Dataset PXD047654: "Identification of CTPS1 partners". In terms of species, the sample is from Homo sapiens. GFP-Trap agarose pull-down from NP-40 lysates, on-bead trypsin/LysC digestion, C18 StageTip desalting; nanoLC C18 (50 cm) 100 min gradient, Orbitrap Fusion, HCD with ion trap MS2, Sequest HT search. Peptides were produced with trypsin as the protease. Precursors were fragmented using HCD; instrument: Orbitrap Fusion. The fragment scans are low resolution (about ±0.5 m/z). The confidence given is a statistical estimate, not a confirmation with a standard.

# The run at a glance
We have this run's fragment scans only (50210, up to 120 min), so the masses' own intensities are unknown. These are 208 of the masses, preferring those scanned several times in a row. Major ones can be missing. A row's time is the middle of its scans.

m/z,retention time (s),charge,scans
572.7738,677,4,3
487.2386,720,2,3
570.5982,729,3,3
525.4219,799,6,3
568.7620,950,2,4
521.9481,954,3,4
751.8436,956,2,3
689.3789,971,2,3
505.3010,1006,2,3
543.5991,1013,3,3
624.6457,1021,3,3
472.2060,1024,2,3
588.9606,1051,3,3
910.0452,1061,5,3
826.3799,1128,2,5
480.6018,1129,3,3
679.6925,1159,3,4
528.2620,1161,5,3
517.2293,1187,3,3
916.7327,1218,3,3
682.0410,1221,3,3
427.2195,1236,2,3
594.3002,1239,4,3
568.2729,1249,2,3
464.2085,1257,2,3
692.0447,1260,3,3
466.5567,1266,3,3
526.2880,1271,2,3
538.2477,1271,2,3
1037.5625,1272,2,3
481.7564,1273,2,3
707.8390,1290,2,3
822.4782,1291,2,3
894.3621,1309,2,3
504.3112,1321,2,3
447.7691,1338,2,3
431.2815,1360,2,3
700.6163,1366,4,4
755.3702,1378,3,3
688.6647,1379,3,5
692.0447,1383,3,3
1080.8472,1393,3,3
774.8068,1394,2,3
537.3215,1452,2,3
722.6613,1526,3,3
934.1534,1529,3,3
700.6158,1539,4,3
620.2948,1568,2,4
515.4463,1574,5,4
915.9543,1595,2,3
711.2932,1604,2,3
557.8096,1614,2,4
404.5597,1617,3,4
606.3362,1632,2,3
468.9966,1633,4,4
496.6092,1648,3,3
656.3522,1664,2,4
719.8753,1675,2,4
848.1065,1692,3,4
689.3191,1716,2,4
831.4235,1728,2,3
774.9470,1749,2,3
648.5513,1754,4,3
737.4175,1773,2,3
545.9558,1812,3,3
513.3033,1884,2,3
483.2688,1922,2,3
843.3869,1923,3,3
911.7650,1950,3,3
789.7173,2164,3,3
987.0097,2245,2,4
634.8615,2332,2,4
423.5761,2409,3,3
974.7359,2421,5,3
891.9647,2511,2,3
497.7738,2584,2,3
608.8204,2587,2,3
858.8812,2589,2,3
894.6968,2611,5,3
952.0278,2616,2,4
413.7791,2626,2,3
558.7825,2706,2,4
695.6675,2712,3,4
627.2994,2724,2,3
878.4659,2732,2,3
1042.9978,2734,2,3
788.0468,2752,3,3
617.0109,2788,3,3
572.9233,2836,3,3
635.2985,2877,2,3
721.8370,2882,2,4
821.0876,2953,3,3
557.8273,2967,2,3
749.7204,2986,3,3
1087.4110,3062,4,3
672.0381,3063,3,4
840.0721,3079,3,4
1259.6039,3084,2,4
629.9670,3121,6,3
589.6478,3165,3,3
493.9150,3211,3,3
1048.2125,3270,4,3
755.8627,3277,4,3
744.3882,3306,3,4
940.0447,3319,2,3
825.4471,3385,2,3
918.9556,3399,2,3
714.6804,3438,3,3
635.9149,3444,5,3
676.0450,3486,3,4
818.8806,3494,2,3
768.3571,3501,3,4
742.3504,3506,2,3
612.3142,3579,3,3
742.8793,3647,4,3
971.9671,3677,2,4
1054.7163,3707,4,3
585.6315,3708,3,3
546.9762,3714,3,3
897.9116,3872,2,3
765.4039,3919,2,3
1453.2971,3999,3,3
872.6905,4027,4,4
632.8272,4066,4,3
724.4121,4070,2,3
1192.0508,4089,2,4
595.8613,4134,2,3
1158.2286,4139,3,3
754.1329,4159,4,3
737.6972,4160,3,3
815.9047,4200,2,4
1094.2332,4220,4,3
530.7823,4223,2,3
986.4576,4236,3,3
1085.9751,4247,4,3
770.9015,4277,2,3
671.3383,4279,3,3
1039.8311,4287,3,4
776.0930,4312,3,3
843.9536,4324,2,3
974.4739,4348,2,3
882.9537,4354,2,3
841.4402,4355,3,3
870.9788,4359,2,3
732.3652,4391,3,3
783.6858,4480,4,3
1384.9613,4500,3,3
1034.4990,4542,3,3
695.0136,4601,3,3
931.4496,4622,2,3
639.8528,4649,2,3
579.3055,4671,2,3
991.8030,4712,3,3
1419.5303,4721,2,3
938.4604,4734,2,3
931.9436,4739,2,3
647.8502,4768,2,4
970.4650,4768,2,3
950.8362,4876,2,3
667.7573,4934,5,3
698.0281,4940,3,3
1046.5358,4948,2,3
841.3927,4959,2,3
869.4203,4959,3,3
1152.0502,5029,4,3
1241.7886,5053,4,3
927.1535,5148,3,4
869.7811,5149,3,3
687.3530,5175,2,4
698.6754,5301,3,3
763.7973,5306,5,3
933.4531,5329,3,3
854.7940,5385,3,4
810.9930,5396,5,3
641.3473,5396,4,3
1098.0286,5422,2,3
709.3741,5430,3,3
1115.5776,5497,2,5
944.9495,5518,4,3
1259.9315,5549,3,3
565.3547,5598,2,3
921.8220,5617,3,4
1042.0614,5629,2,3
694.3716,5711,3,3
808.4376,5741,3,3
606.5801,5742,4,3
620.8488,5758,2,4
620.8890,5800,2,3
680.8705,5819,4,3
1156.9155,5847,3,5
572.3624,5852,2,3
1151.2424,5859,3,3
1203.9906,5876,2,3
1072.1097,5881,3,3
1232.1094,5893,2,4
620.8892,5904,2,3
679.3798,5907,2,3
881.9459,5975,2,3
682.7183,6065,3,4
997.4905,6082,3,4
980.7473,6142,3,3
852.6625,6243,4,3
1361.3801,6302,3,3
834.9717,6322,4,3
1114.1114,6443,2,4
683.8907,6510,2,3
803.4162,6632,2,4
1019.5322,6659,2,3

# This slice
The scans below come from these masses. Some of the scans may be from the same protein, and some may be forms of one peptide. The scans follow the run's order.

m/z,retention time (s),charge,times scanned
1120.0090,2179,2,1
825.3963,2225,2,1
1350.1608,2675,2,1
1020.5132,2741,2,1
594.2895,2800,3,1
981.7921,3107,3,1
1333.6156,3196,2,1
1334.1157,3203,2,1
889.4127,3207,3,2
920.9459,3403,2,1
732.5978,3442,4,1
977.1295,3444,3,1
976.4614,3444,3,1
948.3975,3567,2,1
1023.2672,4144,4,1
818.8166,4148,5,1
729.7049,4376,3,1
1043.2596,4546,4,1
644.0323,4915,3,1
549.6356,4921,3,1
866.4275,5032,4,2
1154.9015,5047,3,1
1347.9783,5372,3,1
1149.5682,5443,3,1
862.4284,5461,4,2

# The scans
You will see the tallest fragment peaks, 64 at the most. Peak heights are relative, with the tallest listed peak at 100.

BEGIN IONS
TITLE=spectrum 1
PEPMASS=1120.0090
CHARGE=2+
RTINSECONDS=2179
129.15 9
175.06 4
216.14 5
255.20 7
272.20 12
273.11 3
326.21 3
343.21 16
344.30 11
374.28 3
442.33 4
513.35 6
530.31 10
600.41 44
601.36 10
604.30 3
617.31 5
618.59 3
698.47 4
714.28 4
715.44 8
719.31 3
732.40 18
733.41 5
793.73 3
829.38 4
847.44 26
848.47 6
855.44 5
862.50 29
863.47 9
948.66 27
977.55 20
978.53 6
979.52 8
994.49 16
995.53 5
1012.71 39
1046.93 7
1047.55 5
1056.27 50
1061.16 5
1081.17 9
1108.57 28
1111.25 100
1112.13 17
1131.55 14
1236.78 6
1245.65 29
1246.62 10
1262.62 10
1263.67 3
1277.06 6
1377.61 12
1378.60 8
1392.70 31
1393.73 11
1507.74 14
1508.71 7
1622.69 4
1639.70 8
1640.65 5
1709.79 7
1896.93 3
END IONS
Suggested sequence: KSKGESDDFHMDFDSAVAPR
Estimated probability: 0.99
Protein: DNA topoisomerase 2-alpha (TOP2A, P11388)
Fragment matches:
y1 175.06
b2 216.14
y2-NH3 255.20
y2 272.20
y3 343.21
b3 344.30
y4 442.33
b5 530.31
y6 600.41
y6 13C 601.36
b6 617.31
y7-NH3 698.47
b7-H2O 714.28
b7 732.40
b7 13C 733.41
b8-H2O 829.38
b8 847.44
b8 13C 848.47
y8 862.50
y8 13C 863.47
y17++ 948.66
y9 977.55
y9 13C 978.53
b9 994.49
b9 13C 995.53
y18++ 1012.71
y19++ 1056.27
y10 1108.57
parent-H2O++ 1111.25
b10 1131.55
y11 1245.65
y11 13C 1246.62
b11 1262.62
b11 13C 1263.67
b12 1377.61
b12 13C 1378.60
y12 1392.70
y12 13C 1393.73
y13 1507.74
y13 13C 1508.71
b14 1639.70
b14 13C 1640.65
b17 1896.93

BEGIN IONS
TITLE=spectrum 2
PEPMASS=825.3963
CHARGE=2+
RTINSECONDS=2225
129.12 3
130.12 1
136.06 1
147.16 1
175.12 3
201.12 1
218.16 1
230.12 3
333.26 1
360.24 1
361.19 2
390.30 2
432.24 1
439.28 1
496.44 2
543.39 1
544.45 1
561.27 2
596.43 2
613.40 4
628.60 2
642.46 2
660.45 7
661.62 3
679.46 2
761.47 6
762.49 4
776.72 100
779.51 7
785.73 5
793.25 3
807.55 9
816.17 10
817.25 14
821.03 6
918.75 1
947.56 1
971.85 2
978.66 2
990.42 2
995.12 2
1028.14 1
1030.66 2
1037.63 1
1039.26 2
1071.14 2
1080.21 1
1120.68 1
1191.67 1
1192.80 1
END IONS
Suggested sequence: TQMAEVLPS[Phospho]PRGQR
Estimated probability: 0.95
Protein: DNA topoisomerase 2-alpha (TOP2A, P11388)
Fragment matches:
y1 175.12
b2 230.12
y3 360.24
y9-H3PO4++ 496.44
b5 561.27
y5 613.40
b6 660.45
b6 13C 661.62
parent-H3PO4++ 776.72
y7-H3PO4 779.51
parent-H2O++ 816.17
parent-NH3++ 817.25
y8 990.42
y10-H3PO4 1120.68
y11-H3PO4 1191.67

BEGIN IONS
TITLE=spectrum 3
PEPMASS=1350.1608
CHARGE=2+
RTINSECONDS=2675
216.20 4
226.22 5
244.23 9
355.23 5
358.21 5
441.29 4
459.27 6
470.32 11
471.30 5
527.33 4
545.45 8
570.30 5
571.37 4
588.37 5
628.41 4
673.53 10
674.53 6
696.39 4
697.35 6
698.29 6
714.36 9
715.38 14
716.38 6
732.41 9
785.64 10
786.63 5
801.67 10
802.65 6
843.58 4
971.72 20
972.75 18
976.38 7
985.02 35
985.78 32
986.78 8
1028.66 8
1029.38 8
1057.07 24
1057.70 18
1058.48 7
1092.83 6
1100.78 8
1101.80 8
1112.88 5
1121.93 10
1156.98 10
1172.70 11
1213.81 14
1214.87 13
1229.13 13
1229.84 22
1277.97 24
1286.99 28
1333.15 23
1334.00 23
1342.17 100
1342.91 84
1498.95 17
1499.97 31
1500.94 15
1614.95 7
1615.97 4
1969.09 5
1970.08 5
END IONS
Suggested sequence: NENTEGSPQEDGVELEGLKQRLEK
Estimated probability: 0.99
Protein: DNA topoisomerase 2-alpha (TOP2A, P11388)
Fragment matches:
a2 216.20
b2-H2O 226.22
b2 244.23
b3 358.21
b4-H2O 441.29
b4 459.27
y4 545.45
b5-H2O 570.30
b5 588.37
b6-NH3 628.41
y5 673.53
b7-H2O 714.36
b7-NH3 715.38
b7-NH3 13C 716.38
b7 732.41
y6 801.67
y6 13C 802.65
y8 971.72
y17++ 985.02
y9 1100.78
y10 1213.81
y10 13C 1214.87
y11 1342.91
y13 1498.95

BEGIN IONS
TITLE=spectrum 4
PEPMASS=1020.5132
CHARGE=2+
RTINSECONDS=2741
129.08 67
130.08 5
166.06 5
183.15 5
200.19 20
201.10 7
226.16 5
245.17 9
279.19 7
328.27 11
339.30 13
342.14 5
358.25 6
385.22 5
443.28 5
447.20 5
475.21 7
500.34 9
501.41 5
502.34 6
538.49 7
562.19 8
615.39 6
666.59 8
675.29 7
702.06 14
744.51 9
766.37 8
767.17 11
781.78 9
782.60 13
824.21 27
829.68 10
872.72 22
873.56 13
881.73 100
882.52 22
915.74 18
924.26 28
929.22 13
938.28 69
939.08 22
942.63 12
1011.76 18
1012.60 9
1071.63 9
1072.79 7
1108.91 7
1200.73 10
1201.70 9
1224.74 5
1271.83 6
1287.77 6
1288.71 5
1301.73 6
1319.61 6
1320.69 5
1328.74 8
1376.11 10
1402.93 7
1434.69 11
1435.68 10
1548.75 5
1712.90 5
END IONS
Suggested sequence: AKKPIKYLEESDEDDLF
Estimated probability: 0.99
Protein: DNA topoisomerase 2-alpha (TOP2A, P11388)
Fragment matches:
y1 166.06
b2-NH3 183.15
b2 200.19
y2 279.19
b3 328.27
b5 538.49
b6 666.59
b12++ 702.06
b14++ 824.21
b7 829.68
b15++ 881.73
b16++ 938.28
b8 942.63
parent-H2O++ 1011.76
b9 1071.63
b9 13C 1072.79
b10 1200.73
b10 13C 1201.70
b11 1287.77
b11 13C 1288.71
b12 1402.93
y14 1712.90

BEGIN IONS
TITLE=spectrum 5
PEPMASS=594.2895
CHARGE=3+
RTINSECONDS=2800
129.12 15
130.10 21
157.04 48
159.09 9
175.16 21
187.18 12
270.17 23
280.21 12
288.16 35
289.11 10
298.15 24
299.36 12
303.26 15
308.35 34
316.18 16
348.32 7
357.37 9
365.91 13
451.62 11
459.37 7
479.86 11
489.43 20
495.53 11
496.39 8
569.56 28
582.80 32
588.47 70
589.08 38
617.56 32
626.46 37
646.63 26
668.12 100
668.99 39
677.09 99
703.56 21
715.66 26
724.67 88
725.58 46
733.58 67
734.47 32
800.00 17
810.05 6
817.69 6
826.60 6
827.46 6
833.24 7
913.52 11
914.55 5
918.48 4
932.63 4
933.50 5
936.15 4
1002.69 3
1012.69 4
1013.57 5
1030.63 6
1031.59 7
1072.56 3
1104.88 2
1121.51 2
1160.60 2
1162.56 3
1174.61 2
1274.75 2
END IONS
Suggested sequence: EWLTNFMEDRRQR
Estimated probability: 0.99
Protein: DNA topoisomerase 2-alpha (TOP2A, P11388) (or a close relative)
Fragment matches:
y1-H2O 157.04
imm W 159.09
y1 175.16
a2 288.16
b2-H2O 298.15
y2 303.26
y4++ 308.35
b2 316.18
y5++ 365.91
y10+++ 451.62
y3 459.37
y11+++ 489.43
y7++ 495.53
y8++ 569.56
parent-H2O+++ 588.47
y9++ 626.46
y10++ 677.09
y11++ 733.58
y12++ 826.60

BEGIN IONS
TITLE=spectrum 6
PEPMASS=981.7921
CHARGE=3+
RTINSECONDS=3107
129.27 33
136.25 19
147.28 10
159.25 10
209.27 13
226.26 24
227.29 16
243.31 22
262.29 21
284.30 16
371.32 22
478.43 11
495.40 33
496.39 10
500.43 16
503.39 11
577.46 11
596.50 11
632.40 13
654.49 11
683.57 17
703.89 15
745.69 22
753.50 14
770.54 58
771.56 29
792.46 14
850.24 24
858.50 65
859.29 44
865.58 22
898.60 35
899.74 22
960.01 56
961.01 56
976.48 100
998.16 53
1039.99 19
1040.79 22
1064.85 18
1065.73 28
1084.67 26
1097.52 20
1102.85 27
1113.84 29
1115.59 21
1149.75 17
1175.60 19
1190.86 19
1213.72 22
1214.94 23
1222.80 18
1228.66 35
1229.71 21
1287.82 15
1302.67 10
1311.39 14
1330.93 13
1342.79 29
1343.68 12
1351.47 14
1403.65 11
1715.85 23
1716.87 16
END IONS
Suggested sequence: NKQEM[Oxidation]AFYSLPEFEEWKSSTPNHK
Estimated probability: 0.99
Protein: DNA topoisomerase 2-alpha (TOP2A, P11388)
Fragment matches:
y1-H2O 129.27
imm Y 136.25
y1 147.28
imm W 159.25
b2-NH3 226.26
b2 243.31
y2 284.30
b3 371.32
y4-NH3 478.43
y4 495.40
y4 13C 496.39
b4 500.43
y5 596.50
y6 683.57
y12++ 745.69
y7-NH3 753.50
y7 770.54
y7 13C 771.56
b13-H2O++ 792.46
y14++ 858.50
b7 865.58
y8 898.60
y8 13C 899.74
y17++ 1039.99
y9 1084.67
b9-H2O 1097.52
y18++ 1113.84
b9 1115.59
y10 1213.72
y20++ 1222.80
b10 1228.66
b10 13C 1229.71
b22++ 1330.93
y11 1342.79
y11 13C 1343.68
y22++ 1351.47
y14 1715.85
y14 13C 1716.87

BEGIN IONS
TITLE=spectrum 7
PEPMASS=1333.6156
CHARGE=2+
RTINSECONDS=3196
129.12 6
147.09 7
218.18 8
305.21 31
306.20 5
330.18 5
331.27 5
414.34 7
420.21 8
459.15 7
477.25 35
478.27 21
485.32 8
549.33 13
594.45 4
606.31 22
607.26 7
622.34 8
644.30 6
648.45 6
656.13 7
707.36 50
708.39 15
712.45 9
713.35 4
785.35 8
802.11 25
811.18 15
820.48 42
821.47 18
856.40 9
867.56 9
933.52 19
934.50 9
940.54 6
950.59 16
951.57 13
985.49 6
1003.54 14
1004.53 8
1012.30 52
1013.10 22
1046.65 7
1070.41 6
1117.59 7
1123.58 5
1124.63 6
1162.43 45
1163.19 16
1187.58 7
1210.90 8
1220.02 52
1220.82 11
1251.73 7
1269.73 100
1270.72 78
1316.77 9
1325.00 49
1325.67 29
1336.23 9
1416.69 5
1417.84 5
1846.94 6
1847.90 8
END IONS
Suggested sequence: LDDANDAGGRNSTECTLILTEGDSAK
Estimated probability: 0.99
Protein: DNA topoisomerase 2-alpha (TOP2A, P11388)
Fragment matches:
y1-H2O 129.12
y1 147.09
y2 218.18
y3 305.21
y4 420.21
y5 477.25
y6 606.31
y6 13C 607.26
b6 644.30
y7 707.36
y7 13C 708.39
b16++ or b9-H2O 811.18
y8 820.48
y8 13C 821.47
b17++ 867.56
y9 933.52
y9 13C 934.50
b10 985.49
y20++ 1012.30
y10 1046.65
y22-H2O++ 1117.59
y23++ 1162.43
y24++ 1220.02
parent-H2O++ 1325.00
b14 1416.69
b14 13C 1417.84
b18 1846.94
b18 13C 1847.90

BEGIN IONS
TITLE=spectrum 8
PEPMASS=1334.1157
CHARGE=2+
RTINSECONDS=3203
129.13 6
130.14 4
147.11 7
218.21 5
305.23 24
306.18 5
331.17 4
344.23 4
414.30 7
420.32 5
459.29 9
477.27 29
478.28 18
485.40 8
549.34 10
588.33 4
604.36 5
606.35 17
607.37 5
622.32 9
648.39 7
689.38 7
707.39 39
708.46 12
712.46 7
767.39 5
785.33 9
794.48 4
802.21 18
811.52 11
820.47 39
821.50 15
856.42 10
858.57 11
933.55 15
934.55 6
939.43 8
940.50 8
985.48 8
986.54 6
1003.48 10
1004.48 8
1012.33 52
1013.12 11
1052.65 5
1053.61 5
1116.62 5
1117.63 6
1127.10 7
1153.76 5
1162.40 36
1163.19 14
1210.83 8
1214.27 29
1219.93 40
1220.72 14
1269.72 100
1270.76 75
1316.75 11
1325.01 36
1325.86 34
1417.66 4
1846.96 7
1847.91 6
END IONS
Suggested sequence: LDDANDAGGRNSTECTLILTEGDSAK selected as M+1
Estimated probability: 0.90
Also possible: LDDANDAGGRN[Deamidated]STECTLILTEGDSAK - 0.05
Deamidation and a 13C precursor both add about 1 Da.
Protein: DNA topoisomerase 2-alpha (TOP2A, P11388)
Fragment matches (top candidate):
y1-H2O 129.13
y1 147.11
y2 218.21
y3 305.23
b3 344.23
y4 420.32
y5-H2O 459.29
y5 477.27
y6-H2O 588.33
y6 606.35
y6 13C 607.37
y7-H2O 689.38
y7 707.39
y7 13C 708.46
y8 820.47
y8 13C 821.50
b17-H2O++ 858.57
y9 933.55
y9 13C 934.55
b10 985.48
b10 13C 986.54
y20++ 1012.33
y22-H2O++ 1117.63
y23++ 1162.40
y24++ 1219.93
parent-H2O++ 1325.01
b18 1846.96
b18 13C 1847.91

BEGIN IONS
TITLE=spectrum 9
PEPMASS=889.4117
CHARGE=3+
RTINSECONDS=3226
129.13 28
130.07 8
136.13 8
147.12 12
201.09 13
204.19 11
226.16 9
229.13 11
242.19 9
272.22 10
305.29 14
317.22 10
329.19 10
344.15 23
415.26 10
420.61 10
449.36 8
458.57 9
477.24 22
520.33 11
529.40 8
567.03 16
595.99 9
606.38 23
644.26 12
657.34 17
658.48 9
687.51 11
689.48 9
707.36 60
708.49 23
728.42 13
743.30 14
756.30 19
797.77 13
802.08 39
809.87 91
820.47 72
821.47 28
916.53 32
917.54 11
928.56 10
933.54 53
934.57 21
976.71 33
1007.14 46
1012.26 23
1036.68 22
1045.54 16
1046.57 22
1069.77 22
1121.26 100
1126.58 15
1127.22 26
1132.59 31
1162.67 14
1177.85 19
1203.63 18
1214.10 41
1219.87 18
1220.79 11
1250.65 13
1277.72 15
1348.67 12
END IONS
Same neutral mass as scan 7, in a different charge state. Shared peaks include that scan's y5, y6, y7, y8, y9, y10, y20++ and y24++.
Suggested sequence: LDDANDAGGRNSTECTLILTEGDSAK
Estimated probability: 0.99
Protein: DNA topoisomerase 2-alpha (TOP2A, P11388)
Fragment matches:
y1-H2O 129.13
y1 147.12
a2 or y2-NH3 201.09
b2 229.13
y3 305.29
b3 344.15
b4 415.26
y5 477.24
b5 529.40
y6 606.38
b6 644.26
y7 707.36
y7 13C 708.49
b16-H2O++ 802.08
y8 820.47
y8 13C 821.47
y9-NH3 916.53
y9-NH3 13C 917.54
y9 933.54
y9 13C 934.57
y19++ 976.71
y20++ 1012.26
y10 1046.57
y21++ 1069.77
y22++ 1126.58
y24++ 1219.87
y12 1250.65

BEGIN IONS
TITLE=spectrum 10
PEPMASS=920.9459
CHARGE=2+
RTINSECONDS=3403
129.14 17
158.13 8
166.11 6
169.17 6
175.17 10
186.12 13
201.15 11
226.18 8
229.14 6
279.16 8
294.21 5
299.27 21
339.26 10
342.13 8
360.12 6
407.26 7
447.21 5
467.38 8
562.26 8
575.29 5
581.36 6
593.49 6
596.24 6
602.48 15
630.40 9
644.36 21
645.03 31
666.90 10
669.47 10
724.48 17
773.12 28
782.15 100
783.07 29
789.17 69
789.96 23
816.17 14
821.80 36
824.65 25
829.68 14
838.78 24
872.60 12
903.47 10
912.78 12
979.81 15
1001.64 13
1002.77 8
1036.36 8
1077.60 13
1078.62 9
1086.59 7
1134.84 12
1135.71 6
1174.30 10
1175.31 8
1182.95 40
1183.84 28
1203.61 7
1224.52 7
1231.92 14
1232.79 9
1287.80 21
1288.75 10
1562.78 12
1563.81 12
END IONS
Against scan 4, the neutral mass is about 199.13 Da lighter. Shared peaks include that scan's y1 and y2. Moved by the same mass: scan 4's b5 to 339.26 (b3 here), b6 to 467.38 (b4 here), b7 to 630.40 (b5 here), b9 to 872.60 (b7 here), b10 to 1001.64 (b8 here).
Suggested sequence: KPIKYLEESDEDDLF
Estimated probability: 0.99
Protein: DNA topoisomerase 2-alpha (TOP2A, P11388)
Fragment matches:
y1 166.11
b2 226.18
y2 279.16
b3 339.26
b4 467.38
a5 or b10++ 602.48
b5 630.40
b11++ 666.90
b12++ 724.48
b13++ 782.15
b7 872.60
parent-NH3++ 912.78
b8 1001.64
b8 13C 1002.77
b10 1203.61
b13 1562.78
b13 13C 1563.81

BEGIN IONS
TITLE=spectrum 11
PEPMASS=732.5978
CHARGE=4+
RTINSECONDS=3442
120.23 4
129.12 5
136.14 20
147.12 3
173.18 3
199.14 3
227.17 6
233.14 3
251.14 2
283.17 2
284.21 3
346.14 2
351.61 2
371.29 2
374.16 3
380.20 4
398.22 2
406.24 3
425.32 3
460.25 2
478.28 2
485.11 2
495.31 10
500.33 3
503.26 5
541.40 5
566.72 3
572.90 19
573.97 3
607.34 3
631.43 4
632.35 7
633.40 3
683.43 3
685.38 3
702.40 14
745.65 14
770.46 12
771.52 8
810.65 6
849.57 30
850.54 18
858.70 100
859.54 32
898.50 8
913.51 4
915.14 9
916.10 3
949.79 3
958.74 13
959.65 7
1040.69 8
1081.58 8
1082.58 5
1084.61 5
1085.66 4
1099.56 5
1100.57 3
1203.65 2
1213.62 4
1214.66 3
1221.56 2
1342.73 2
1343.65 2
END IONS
Against scan 6, the neutral mass is about 15.99 Da lighter. The peaks in common include scan 6's y6, y7, y8, y9, y10, y11, y12++ and y14++. Shifted by that mass: scan 6's b9 to 1099.56.
Suggested sequence: NKQEMAFYSLPEFEEWKSSTPNHK
Estimated probability: 0.99
Protein: DNA topoisomerase 2-alpha (TOP2A, P11388)
Fragment matches:
imm F 120.23
y1-H2O 129.12
imm Y 136.14
y1 147.12
y2 284.21
b3 371.29
y3 398.22
b7++ 425.32
y4-NH3 478.28
y4 495.31
b4 500.33
y14+++ 572.90
b5 631.43
y6 683.43
b6-NH3 685.38
b6 702.40
y12++ 745.65
y7 770.46
y14++ 858.70
y8 898.50
b15-H2O++ 913.51
y15++ 915.14
y16++ 958.74
b9-H2O 1081.58
y9 1084.61
y9 13C 1085.66
b9 1099.56
b9 13C 1100.57
y10 1213.62
y11 1342.73
y11 13C 1343.65

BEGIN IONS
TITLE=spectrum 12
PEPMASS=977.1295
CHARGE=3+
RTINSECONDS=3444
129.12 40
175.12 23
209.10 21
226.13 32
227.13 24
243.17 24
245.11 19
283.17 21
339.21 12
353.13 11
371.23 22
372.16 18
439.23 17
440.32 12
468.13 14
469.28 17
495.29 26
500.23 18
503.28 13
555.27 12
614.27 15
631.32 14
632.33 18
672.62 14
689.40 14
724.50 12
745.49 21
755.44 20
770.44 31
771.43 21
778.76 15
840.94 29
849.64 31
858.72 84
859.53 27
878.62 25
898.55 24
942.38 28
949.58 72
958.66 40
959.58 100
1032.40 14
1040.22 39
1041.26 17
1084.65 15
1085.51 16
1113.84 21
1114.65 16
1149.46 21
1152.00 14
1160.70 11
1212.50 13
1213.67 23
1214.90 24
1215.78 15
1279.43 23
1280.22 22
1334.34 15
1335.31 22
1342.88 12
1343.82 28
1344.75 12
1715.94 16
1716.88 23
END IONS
Suggested sequence: NKQEMAFYSLPEFEEWKSSTPNHK selected as M+2
Estimated probability: 0.99
Protein: DNA topoisomerase 2-alpha (TOP2A, P11388)
Fragment matches:
y1-H2O 129.12
b2-NH3 226.13
b2 243.17
b3 371.23
y4 495.29
b4 500.23
b5-NH3 614.27
b5 631.32
y12++ 745.49
y7 770.44
y14++ 858.72
y8 898.55
y16-H2O++ 949.58
y16++ 958.66
y17++ 1040.22
y9 1084.65
y18++ 1113.84
y19++ 1149.46
b10 1212.50
y10 1213.67
y20++ 1214.90
y21++ 1279.43
y22-H2O++ 1334.34
y14 1715.94

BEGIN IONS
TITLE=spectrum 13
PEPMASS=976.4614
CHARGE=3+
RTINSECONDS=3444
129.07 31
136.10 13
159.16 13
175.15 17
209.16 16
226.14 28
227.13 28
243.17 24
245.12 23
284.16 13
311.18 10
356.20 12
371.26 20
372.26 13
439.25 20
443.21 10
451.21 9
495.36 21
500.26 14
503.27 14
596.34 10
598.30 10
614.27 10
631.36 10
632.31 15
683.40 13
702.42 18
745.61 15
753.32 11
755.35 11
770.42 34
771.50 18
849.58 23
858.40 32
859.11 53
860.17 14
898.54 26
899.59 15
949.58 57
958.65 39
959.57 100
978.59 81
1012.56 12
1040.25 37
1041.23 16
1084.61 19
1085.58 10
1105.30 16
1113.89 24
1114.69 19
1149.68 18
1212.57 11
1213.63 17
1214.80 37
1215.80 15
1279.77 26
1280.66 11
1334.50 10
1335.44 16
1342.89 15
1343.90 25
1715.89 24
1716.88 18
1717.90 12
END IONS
The same neutral mass as scan 11, at another charge and at about the same time. The peaks in common include that scan's y4, y6, y7, y8, y9, y10, y12++ and y16++.
Suggested sequence: NKQEMAFYSLPEFEEWKSSTPNHK
Estimated probability: 0.99
Protein: DNA topoisomerase 2-alpha (TOP2A, P11388)
Fragment matches:
y1-H2O 129.07
imm Y 136.10
imm W 159.16
b2-NH3 226.14
b2 243.17
y2 284.16
b3 371.26
y4 495.36
b4 500.26
y5 596.34
b5-NH3 614.27
b5 631.36
y6 683.40
b6 702.42
y12++ 745.61
y7-NH3 753.32
y7 770.42
y7 13C 771.50
y8 898.54
y8 13C 899.59
y16-H2O++ 949.58
y16++ 958.65
b8 1012.56
y17++ 1040.25
y9 1084.61
y9 13C 1085.58
b10 1212.57
y10 1213.63
y20++ 1214.80
y14 1715.89
y14 13C 1716.88

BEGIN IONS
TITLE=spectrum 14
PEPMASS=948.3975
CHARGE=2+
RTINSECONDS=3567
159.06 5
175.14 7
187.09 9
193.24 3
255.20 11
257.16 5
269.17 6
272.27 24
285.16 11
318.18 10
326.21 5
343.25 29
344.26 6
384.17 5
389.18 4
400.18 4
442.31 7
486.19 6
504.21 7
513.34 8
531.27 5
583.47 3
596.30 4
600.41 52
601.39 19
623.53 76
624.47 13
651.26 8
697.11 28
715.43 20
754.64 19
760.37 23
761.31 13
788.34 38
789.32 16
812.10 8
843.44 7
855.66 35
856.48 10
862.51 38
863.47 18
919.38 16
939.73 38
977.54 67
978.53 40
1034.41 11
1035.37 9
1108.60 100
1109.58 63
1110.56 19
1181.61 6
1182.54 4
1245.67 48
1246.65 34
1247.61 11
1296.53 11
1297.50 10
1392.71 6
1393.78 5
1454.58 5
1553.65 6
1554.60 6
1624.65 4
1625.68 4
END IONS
Relative to scan 1, the neutral mass is about 343.22 Da lighter. The peaks in common include that scan's y3, y4, y6, y8, y9, y10, y11 and y12. Moved by the same mass: scan 1's b5 to 187.09 (b2 here), b7 to 389.18 (b4 here), b8 to 504.21 (b5 here), b9 to 651.26 (b6 here), b10 to 788.34 (b7 here).
Suggested sequence: GESDDFHMDFDSAVAPR
Estimated probability: 0.99
Protein: DNA topoisomerase 2-alpha (TOP2A, P11388)
Fragment matches:
a2 159.06
y1 175.14
b2 187.09
y2-NH3 255.20
b3-NH3 257.16
y2 272.27
y3-NH3 326.21
y3 343.25
b4 389.18
y4 442.31
b5-H2O 486.19
b5 504.21
y5 513.34
y6-NH3 583.47
y6 600.41
y6 13C 601.39
y11++ 623.53
b6 651.26
y12++ 697.11
y7 715.43
y13++ 754.64
a7 760.37
b7 788.34
b7 13C 789.32
y14++ 812.10
y15++ 855.66
y8 862.51
y8 13C 863.47
b8 919.38
parent-H2O++ 939.73
y9 977.54
y9 13C 978.53
b9 1034.41
b9 13C 1035.37
y10 1108.60
y10 13C 1109.58
b10 1181.61
b10 13C 1182.54
y11 1245.67
y11 13C 1246.65
b11 1296.53
b11 13C 1297.50
y12 1392.71
y12 13C 1393.78
b13 1454.58
b14 1553.65
b14 13C 1554.60
b15 1624.65
b15 13C 1625.68

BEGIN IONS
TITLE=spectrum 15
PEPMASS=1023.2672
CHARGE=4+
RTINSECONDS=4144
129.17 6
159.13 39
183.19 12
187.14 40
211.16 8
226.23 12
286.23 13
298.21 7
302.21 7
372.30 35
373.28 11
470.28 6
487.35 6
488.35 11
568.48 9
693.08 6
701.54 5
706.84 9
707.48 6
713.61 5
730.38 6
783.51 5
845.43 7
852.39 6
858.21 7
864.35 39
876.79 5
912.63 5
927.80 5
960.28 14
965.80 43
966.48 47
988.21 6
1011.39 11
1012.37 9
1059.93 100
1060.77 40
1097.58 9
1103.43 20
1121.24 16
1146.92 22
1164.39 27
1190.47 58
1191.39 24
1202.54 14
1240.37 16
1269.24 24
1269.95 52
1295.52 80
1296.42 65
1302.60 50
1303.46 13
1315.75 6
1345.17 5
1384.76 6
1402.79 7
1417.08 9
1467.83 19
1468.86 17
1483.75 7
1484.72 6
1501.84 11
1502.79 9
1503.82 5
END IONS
Suggested sequence: SVVSDLEADDVKGSVPLSSSPPATHFPDETEITNPVPKK
Estimated probability: 0.99
Protein: DNA topoisomerase 2-alpha (TOP2A, P11388)
Fragment matches:
y1-H2O 129.17
a2 159.13
b2 187.14
b3 286.23
y3 372.30
b5-H2O 470.28
b5 488.35
y5 568.48
y19+++ 706.84
b7 730.38
y15++ 876.79
y18++ 1011.39
y19++ 1059.93
y31+++ or b32-H2O+++ 1097.58
y20++ or b32+++ 1103.43
y32+++ 1121.24
y21++ 1146.92
y33+++ 1164.39
y22++ 1190.47
y35+++ or b36+++ 1240.37
y36+++ 1269.24
y24++ 1295.52
b13 1315.75
y25++ 1345.17
b14-H2O 1384.76
b14 1402.79
y27++ 1417.08
y13 1467.83
y13 13C 1468.86
b15-H2O 1483.75
b15 1501.84
b15 13C 1502.79

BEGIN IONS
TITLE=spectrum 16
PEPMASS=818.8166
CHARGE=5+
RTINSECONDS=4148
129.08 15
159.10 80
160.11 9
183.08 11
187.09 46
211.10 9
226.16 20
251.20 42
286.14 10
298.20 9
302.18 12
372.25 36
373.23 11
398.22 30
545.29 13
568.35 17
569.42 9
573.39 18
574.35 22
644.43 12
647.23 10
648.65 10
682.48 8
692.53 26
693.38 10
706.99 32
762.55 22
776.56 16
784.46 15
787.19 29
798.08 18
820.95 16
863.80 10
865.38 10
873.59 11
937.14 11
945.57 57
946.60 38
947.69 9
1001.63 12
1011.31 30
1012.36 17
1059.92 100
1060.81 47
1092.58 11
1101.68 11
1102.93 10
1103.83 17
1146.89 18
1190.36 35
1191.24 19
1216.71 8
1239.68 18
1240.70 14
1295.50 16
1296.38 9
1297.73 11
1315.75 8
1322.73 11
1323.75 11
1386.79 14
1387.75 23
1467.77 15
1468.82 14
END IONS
The same neutral mass as scan 15, in a different charge state and at about the same time. Recurring here: scan 15's y5, y13, y18++, y19++, y19+++, y21++, y22++ and y24++.
Suggested sequence: SVVSDLEADDVKGSVPLSSSPPATHFPDETEITNPVPKK
Estimated probability: 0.90
Protein: DNA topoisomerase 2-alpha (TOP2A, P11388)
Fragment matches:
y1-H2O 129.08
a2 159.10
b2 187.09
b3 286.14
y3 372.25
y5 568.35
y6 682.48
y19+++ 706.99
y18++ 1011.31
y19++ 1059.92
y21++ 1146.89
y22++ 1190.36
y24++ 1295.50
b13 1315.75
y13 1467.77
y13 13C 1468.82

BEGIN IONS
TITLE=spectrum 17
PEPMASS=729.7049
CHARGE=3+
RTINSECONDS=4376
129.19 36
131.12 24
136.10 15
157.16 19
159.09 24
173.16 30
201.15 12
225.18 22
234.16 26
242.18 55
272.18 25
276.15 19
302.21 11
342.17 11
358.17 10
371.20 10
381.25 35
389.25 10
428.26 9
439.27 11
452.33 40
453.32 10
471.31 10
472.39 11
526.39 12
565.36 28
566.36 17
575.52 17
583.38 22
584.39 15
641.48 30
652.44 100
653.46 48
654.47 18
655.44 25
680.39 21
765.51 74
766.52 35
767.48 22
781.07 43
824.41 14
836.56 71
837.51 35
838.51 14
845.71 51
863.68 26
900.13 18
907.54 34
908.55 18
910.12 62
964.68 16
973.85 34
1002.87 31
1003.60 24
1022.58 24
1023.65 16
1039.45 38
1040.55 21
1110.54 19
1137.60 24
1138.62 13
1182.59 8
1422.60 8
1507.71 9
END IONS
Suggested sequence: IQFKYSGPEDDAAISLAFSK
Estimated probability: 0.99
Protein: DNA topoisomerase 2-alpha (TOP2A, P11388)
Fragment matches:
y1-H2O 129.19
imm Y 136.10
b2-NH3 225.18
y2 234.16
b2 242.18
b3-H2O 371.20
y3 381.25
b3 389.25
y4 452.33
y4 13C 453.32
y5 565.36
b10++ 583.38
y6 652.44
y6 13C 653.46
b5 680.39
y7 765.51
y7 13C 766.52
b7 824.41
y8 836.56
y8 13C 837.51
y17++ 900.13
y9 907.54
y9 13C 908.55
y18-H2O++ 964.68
y18++ 973.85
y10 1022.58
y10 13C 1023.65
y11 1137.60
y11 13C 1138.62
b13 1422.60
y15 1507.71

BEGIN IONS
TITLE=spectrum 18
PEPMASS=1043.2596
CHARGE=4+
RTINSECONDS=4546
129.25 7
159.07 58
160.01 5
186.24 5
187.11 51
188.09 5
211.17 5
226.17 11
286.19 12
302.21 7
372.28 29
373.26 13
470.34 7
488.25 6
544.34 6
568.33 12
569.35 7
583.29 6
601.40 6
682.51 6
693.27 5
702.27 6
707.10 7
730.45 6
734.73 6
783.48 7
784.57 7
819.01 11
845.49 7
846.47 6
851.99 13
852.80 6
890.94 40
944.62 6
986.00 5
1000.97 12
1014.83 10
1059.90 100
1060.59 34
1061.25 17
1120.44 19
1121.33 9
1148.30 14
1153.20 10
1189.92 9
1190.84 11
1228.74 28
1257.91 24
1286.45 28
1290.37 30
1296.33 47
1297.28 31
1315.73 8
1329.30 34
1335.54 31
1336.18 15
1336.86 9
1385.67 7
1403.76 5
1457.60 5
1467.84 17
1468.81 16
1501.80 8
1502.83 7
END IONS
Compared with scan 16, the neutral mass is about 79.96 Da heavier. Shared peaks include scan 16's b2, b3, b13, y3, y5, y6, y13 and y19++. Shifted by that mass, divided by the ion's charge: scan 16's y24++ to 1335.54.
Suggested sequence: SVVSDLEADDVKGSVPLSSS[Phospho]PPATHFPDETEITNPVPKK
Estimated probability: 0.50
Also possible: SVVSDLEADDVKGSVPLS[Phospho]SSPPATHFPDETEITNPVPKK - 0.15; SVVSDLEADDVKGSVPLSS[Phospho]SPPATHFPDETEITNPVPKK - 0.10
These differ only in where the modification sits.
Protein: DNA topoisomerase 2-alpha (TOP2A, P11388), if the peptide is right
Fragment matches (top candidate):
a2 159.07
b2 187.11
b3 286.19
y3 372.28
b5-H2O 470.34
b5 488.25
y5 568.33
b6-H2O 583.29
b6 601.40
y6 682.51
b7 730.45
y7 783.48
y19++ 1059.90
y33+++ 1190.84
y24-H3PO4++ or y23++ 1286.45
b13 1315.73
y24++ 1335.54
y25-H3PO4++ or b38-H2O+++ 1336.18
b14-NH3 1385.67
y13 1467.84
y13 13C 1468.81
b15 1501.80
b15 13C 1502.83

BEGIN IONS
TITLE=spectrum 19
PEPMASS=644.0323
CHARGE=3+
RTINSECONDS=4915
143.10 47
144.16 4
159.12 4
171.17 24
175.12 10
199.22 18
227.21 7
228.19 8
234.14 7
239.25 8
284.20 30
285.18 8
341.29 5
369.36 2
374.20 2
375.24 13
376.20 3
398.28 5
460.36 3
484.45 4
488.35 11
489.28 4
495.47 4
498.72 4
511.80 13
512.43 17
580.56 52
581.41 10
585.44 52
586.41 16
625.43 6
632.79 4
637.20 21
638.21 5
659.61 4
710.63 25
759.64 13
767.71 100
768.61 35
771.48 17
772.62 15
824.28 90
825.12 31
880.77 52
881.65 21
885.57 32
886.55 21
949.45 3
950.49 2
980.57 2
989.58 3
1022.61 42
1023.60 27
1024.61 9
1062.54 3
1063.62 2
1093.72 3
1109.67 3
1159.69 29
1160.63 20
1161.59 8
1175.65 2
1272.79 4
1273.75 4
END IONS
Suggested sequence: GLLINFIHHNWPSLLR
Estimated probability: 0.99
Protein: DNA topoisomerase 2-alpha (TOP2A, P11388)
Fragment matches:
a2 143.10
imm W 159.12
b2 171.17
y1 175.12
b4++ 199.22
b3 284.20
a4 369.36
y4 488.35
y4 13C 489.28
y8++ 511.80
b10++ or y9++ 580.56
y5 585.44
y5 13C 586.41
y10++ 637.20
y11++ 710.63
y12++ 767.71
y6 or b7 771.48
y13++ 824.28
y14++ 880.77
y7 885.57
y7 13C 886.55
y8 1022.61
y8 13C 1023.60
y9 or b10 1159.69
y10 1272.79
y10 13C 1273.75

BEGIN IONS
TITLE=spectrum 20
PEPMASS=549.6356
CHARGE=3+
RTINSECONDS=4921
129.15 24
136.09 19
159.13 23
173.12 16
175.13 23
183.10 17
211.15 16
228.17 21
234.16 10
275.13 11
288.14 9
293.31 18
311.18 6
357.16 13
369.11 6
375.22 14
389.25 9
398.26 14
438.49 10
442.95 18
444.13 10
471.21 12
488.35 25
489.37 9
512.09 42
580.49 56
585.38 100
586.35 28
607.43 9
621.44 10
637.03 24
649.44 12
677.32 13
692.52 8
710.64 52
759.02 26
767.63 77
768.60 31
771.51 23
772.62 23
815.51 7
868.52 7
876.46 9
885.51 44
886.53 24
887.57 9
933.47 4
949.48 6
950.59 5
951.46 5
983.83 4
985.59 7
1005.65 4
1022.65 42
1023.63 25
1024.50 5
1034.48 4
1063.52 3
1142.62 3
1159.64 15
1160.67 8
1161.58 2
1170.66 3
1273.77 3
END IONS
Relative to scan 19, the neutral mass is about 283.19 Da lighter. Shared peaks include that scan's y1, y5, y7, y8, y10++, y11++ and y12++.
Suggested sequence: INFIHHNWPSLLR
Estimated probability: 0.99
Protein: DNA topoisomerase 2-alpha (TOP2A, P11388)
Fragment matches:
imm W 159.13
y1 175.13
b2-NH3 211.15
b2 228.17
y2 288.14
b3-H2O 357.16
b3 375.22
b4-NH3 or y4-NH3 471.21
y4 or b4 488.35
y8++ or y12+++ 512.09
y9++ or b9++ 580.49
y5 585.38
y5 13C 586.35
b5-H2O 607.43
y10++ 637.03
y11++ 710.64
y12++ 767.63
y6 771.51
y7-NH3 868.52
b7 876.46
y7 885.51
y7 13C 886.53
y8-NH3 1005.65
y8 1022.65
y8 13C 1023.63
y9 or b9 1159.64

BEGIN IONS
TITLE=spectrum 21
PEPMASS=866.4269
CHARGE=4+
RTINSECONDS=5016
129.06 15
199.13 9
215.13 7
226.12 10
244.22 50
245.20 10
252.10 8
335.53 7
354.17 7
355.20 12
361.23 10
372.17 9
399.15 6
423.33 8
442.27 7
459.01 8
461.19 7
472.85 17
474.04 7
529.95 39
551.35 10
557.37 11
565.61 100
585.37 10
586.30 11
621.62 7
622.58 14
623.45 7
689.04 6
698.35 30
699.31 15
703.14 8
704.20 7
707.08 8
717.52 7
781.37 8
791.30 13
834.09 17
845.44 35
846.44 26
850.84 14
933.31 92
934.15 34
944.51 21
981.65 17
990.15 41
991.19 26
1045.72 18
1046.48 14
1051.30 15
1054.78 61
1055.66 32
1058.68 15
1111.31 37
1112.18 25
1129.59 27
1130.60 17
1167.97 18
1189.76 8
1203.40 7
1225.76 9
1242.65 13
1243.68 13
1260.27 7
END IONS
Suggested sequence: NHM[Oxidation]WIFVNALIENPTFDSQTKENMTLQPK
Estimated probability: 0.99
Protein: DNA topoisomerase 2-alpha (TOP2A, P11388)
Fragment matches:
y1-H2O 129.06
y2-H2O 226.12
y2 244.22
b2 252.10
y3-H2O 354.17
y3-NH3 355.20
y3 372.17
b3 399.15
b6++ 423.33
b7++ 472.85
b8++ 529.95
b9++ 565.61
b4 585.37
y5 586.30
b5 698.35
b5 13C 699.31
y12++ 703.14
y6 717.52
y14++ 834.09
b6 845.44
y16++ 933.31
b7 944.51
y17++ 990.15
y18-H2O++ 1045.72
y18++ 1054.78
b8 1058.68
y19++ 1111.31
b9 1129.59
b9 13C 1130.60
y20++ 1167.97
y10 1189.76
y21++ 1203.40
b10 1242.65
y22++ 1260.27

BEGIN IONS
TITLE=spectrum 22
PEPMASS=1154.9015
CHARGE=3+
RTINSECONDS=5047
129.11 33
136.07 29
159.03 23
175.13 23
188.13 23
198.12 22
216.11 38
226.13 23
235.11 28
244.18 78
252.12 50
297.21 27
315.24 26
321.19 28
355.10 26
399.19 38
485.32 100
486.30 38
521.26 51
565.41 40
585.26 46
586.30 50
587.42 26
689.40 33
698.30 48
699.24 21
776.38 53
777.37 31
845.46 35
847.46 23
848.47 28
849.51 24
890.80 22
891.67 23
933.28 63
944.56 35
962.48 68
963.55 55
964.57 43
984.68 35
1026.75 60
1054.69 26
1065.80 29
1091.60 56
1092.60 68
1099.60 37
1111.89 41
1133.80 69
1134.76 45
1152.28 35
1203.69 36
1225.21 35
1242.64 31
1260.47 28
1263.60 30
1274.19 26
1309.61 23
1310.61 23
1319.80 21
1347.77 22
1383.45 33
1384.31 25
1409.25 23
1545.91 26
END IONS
The same neutral mass as scan 21, in a different charge state. The peaks in common include that scan's b7, b9++, b10, y2, y5, y16++, y18++ and y22++.
Suggested sequence: NHM[Oxidation]WIFVNALIENPTFDSQTKENMTLQPK
Estimated probability: 0.99
Protein: DNA topoisomerase 2-alpha (TOP2A, P11388)
Fragment matches:
y1-H2O 129.11
imm W 159.03
y2-H2O 226.13
b2-NH3 235.11
y2 244.18
b2 252.12
b3 399.19
y4 485.32
y4 13C 486.30
b9++ 565.41
b4 585.26
y5 586.30
b5 698.30
b5 13C 699.24
b6 845.46
b14++ 848.47
y16++ 933.28
b7 944.56
y18++ 1054.69
b10 1242.64
y22++ 1260.47
y23++ 1309.61
y24++ 1383.45

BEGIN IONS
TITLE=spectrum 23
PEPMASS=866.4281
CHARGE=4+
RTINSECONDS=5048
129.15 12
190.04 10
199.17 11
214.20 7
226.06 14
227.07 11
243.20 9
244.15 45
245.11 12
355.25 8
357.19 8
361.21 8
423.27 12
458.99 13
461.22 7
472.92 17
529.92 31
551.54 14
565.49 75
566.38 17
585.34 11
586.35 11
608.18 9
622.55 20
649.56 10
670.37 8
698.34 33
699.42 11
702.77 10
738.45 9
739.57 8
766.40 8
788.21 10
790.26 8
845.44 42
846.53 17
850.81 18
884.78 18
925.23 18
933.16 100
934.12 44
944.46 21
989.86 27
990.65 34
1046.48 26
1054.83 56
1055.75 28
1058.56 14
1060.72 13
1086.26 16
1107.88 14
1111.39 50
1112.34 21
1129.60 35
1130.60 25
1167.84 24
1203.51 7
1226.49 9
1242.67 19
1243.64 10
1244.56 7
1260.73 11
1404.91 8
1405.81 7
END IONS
Same neutral mass as scan 22, in a different charge state and at about the same time. Shared peaks include that scan's b6, b7, b9++, b10, y2, y5, y16++ and y18++.
Suggested sequence: NHM[Oxidation]WIFVNALIENPTFDSQTKENMTLQPK
Estimated probability: 0.99
Protein: DNA topoisomerase 2-alpha (TOP2A, P11388)
Fragment matches:
y1-H2O 129.15
y4++ 243.20
y2 244.15
y3-NH3 355.25
b6++ 423.27
b7++ 472.92
b8++ 529.92
b9++ 565.49
b4 585.34
y5 586.35
a5 670.37
b5 698.34
b6 845.44
b6 13C 846.53
y15++ 884.78
y16++ 933.16
b7 944.46
y18++ 1054.83
b8 1058.56
y19++ 1111.39
b9 1129.60
b9 13C 1130.60
y20++ 1167.84
y21++ 1203.51
b10 1242.67
b10 13C 1243.64

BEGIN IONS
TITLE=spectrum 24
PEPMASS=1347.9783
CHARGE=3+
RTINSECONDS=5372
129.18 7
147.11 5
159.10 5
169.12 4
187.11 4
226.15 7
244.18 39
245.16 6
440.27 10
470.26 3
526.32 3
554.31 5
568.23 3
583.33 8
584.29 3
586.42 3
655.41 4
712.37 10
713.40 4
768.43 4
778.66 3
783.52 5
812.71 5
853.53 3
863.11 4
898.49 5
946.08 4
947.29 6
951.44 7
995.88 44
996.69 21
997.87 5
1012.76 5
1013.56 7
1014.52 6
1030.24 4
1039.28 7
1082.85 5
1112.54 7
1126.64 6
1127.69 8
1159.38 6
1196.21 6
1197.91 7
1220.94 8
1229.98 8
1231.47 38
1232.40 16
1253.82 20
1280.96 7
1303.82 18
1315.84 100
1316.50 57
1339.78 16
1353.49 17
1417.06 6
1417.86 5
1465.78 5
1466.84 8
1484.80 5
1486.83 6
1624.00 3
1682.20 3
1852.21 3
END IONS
Suggested sequence: SVVS[Phospho]DLEADDVKGSVPLSSSPPATHFPDETEITNPVPK
Estimated probability: 0.50
Also possible: S[Phospho]VVSDLEADDVKGSVPLSSSPPATHFPDETEITNPVPK - 0.20; SVVSDLEADDVKGS[Phospho]VPLSSSPPATHFPDETEITNPVPK - 0.15
These differ only in where the modification sits.
Protein: DNA topoisomerase 2-alpha (TOP2A, P11388)
Fragment matches (top candidate):
y1-H2O 129.18
y1 147.11
a2 159.10
b2-H2O 169.12
b2 187.11
y2-H2O 226.15
y2 244.18
y4 440.27
b5-H3PO4 470.26
y5 554.31
b5 568.23
b6-H3PO4 583.33
b6-H3PO4 13C 584.29
y6 655.41
b7-H3PO4 712.37
b7-H3PO4 13C 713.40
y7 768.43
b8-H3PO4 783.52
y14++ 812.71
y15++ 863.11
y17++ 947.29
y18++ 995.88
b10-H3PO4 1013.56
y19-H2O++ 1030.24
y19++ 1039.28
y20++ 1082.85
b11-H3PO4 1112.54
y10 1127.69
b25-H3PO4++ 1229.98
y23++ 1231.47
y24++ 1280.96
y12 1339.78
y27++ 1417.06
b14-NH3 1465.78
y13 1486.83
y14 1624.00

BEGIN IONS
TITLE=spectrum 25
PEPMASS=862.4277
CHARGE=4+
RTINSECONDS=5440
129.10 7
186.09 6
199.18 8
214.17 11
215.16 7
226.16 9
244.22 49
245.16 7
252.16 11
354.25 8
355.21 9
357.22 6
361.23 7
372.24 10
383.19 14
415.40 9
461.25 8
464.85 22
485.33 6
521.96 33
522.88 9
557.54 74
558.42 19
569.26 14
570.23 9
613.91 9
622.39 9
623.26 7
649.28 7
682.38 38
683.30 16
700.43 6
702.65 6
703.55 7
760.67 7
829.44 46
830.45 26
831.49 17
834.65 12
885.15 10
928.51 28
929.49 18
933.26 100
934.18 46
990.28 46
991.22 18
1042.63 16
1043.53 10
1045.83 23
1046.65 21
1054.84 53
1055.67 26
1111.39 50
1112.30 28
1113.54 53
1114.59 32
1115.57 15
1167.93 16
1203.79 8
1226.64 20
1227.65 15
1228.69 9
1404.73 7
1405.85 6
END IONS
Against scan 21, this peptide measures about 16.00 Da lighter. The peaks in common include that scan's b2, y2, y3, y16++, y17++, y18++, y19++ and y20++. Shifted by that mass, divided by the ion's charge: scan 21's b3 to 383.19, b4 to 569.26, b5 to 682.38, b6 to 829.44, b6++ to 415.40.
Suggested sequence: NHMWIFVNALIENPTFDSQTKENMTLQPK
Estimated probability: 0.99
Protein: DNA topoisomerase 2-alpha (TOP2A, P11388)
Fragment matches:
y1-H2O 129.10
y2-H2O 226.16
y2 244.22
b2 252.16
y3-H2O 354.25
a3 or y3-NH3 355.21
y3 372.24
b3 383.19
b6++ 415.40
b7++ 464.85
y4 485.33
b8++ 521.96
b9++ 557.54
b4 569.26
b10++ 613.91
y16+++ 622.39
b5 682.38
b5 13C 683.30
y6-NH3 700.43
y13++ 760.67
b6 829.44
b6 13C 830.45
b7 928.51
b7 13C 929.49
y16++ 933.26
y17++ 990.28
b8 1042.63
b8 13C 1043.53
y18++ 1054.84
y19++ 1111.39
b9 1113.54
b9 13C 1114.59
y20++ 1167.93
b10 1226.64
b10 13C 1227.65
y12 1404.73
y12 13C 1405.85

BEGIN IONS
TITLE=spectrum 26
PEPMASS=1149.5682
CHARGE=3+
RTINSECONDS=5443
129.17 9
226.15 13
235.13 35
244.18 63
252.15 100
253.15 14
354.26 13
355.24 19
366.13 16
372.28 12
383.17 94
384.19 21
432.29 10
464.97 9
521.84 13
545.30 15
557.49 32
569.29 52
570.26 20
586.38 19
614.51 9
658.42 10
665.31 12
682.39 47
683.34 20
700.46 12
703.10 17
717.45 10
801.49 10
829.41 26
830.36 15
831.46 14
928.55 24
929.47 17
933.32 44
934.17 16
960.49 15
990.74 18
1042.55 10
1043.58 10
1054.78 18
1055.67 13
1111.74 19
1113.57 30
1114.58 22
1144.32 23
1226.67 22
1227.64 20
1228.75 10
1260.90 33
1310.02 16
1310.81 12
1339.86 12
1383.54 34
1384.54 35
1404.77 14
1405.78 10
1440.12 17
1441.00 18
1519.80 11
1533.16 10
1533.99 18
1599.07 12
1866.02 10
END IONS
The same neutral mass as scan 25, at another charge and at about the same time. Shared peaks include that scan's b9, b9++, b10, y2, y3, y12, y16++ and y18++.
Suggested sequence: NHMWIFVNALIENPTFDSQTKENMTLQPK
Estimated probability: 0.99
Protein: DNA topoisomerase 2-alpha (TOP2A, P11388)
Fragment matches:
y1-H2O 129.17
y2-H2O 226.15
b2-NH3 235.13
y2 244.18
b2 252.15
y3-H2O 354.26
a3 or y3-NH3 355.24
b3-NH3 366.13
y3 372.28
b3 383.17
b3 13C 384.19
b7++ 464.97
b8++ 521.84
b9++ 557.49
b4 569.29
b4 13C 570.26
y5 586.38
b5-NH3 665.31
b5 682.39
b5 13C 683.34
y6-NH3 700.46
y12++ 703.10
y6 717.45
b6 829.41
b6 13C 830.36
b7 928.55
b7 13C 929.47
y16++ 933.32
y8 960.49
b8 1042.55
y18++ 1054.78
b9 1113.57
b9 13C 1114.58
b10 1226.67
b10 13C 1227.64
y23++ 1310.02
b11 1339.86
y24++ 1383.54
y12 1404.77
y12 13C 1405.78
y25++ 1440.12
y13 1519.80
y26++ 1533.16

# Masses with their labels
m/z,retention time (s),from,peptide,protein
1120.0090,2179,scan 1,KSKGESDDFHMDFDSAVAPR,TOP2A
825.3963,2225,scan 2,TQMAEVLPS[Phospho]PRGQR,TOP2A
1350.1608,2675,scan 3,NENTEGSPQEDGVELEGLKQRLEK,TOP2A
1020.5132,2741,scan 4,AKKPIKYLEESDEDDLF,TOP2A
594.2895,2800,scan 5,EWLTNFMEDRRQR,TOP2A (or a close relative)
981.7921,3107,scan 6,NKQEM[Oxidation]AFYSLPEFEEWKSSTPNHK,TOP2A
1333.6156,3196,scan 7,LDDANDAGGRNSTECTLILTEGDSAK,TOP2A
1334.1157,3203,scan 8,LDDANDAGGRNSTECTLILTEGDSAK selected as M+1,TOP2A
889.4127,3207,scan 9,LDDANDAGGRNSTECTLILTEGDSAK,TOP2A
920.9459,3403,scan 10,KPIKYLEESDEDDLF,TOP2A
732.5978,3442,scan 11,NKQEMAFYSLPEFEEWKSSTPNHK,TOP2A
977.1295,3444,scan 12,NKQEMAFYSLPEFEEWKSSTPNHK selected as M+2,TOP2A
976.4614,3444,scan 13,NKQEMAFYSLPEFEEWKSSTPNHK,TOP2A
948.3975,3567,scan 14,GESDDFHMDFDSAVAPR,TOP2A
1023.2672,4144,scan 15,SVVSDLEADDVKGSVPLSSSPPATHFPDETEITNPVPKK,TOP2A
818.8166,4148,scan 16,SVVSDLEADDVKGSVPLSSSPPATHFPDETEITNPVPKK,TOP2A
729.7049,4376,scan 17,IQFKYSGPEDDAAISLAFSK,TOP2A
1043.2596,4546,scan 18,SVVSDLEADDVKGSVPLSSS[Phospho]PPATHFPDETEITNPVPKK (uncertain),"TOP2A, if the peptide is right"
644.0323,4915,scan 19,GLLINFIHHNWPSLLR,TOP2A
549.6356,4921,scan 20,INFIHHNWPSLLR,TOP2A
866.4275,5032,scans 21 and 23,NHM[Oxidation]WIFVNALIENPTFDSQTKENMTLQPK,TOP2A
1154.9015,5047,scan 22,NHM[Oxidation]WIFVNALIENPTFDSQTKENMTLQPK,TOP2A
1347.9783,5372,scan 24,SVVS[Phospho]DLEADDVKGSVPLSSSPPATHFPDETEITNPVPK (site uncertain),TOP2A
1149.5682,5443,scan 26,NHMWIFVNALIENPTFDSQTKENMTLQPK,TOP2A
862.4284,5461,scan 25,NHMWIFVNALIENPTFDSQTKENMTLQPK,TOP2A

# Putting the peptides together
- Scans 1, 2, 3, 4, 5, 6, 7, 8, 9, 10, 11, 12, 13, 14, 15, 16, 17, 19, 20, 21, 22, 23, 24, 25 and 26: 15 peptides of DNA topoisomerase 2-alpha (TOP2A, P11388). These scans cover residues 358-386, 441-466, 551-566, 583-606, 636-655, 663-675, 1205-1218, 1241-1264, 1374-1412, 1490-1509 and 1515-1531 of its 1531 residues. 1 of the peptides could also come from a close relative. Scan 18 may belong here too.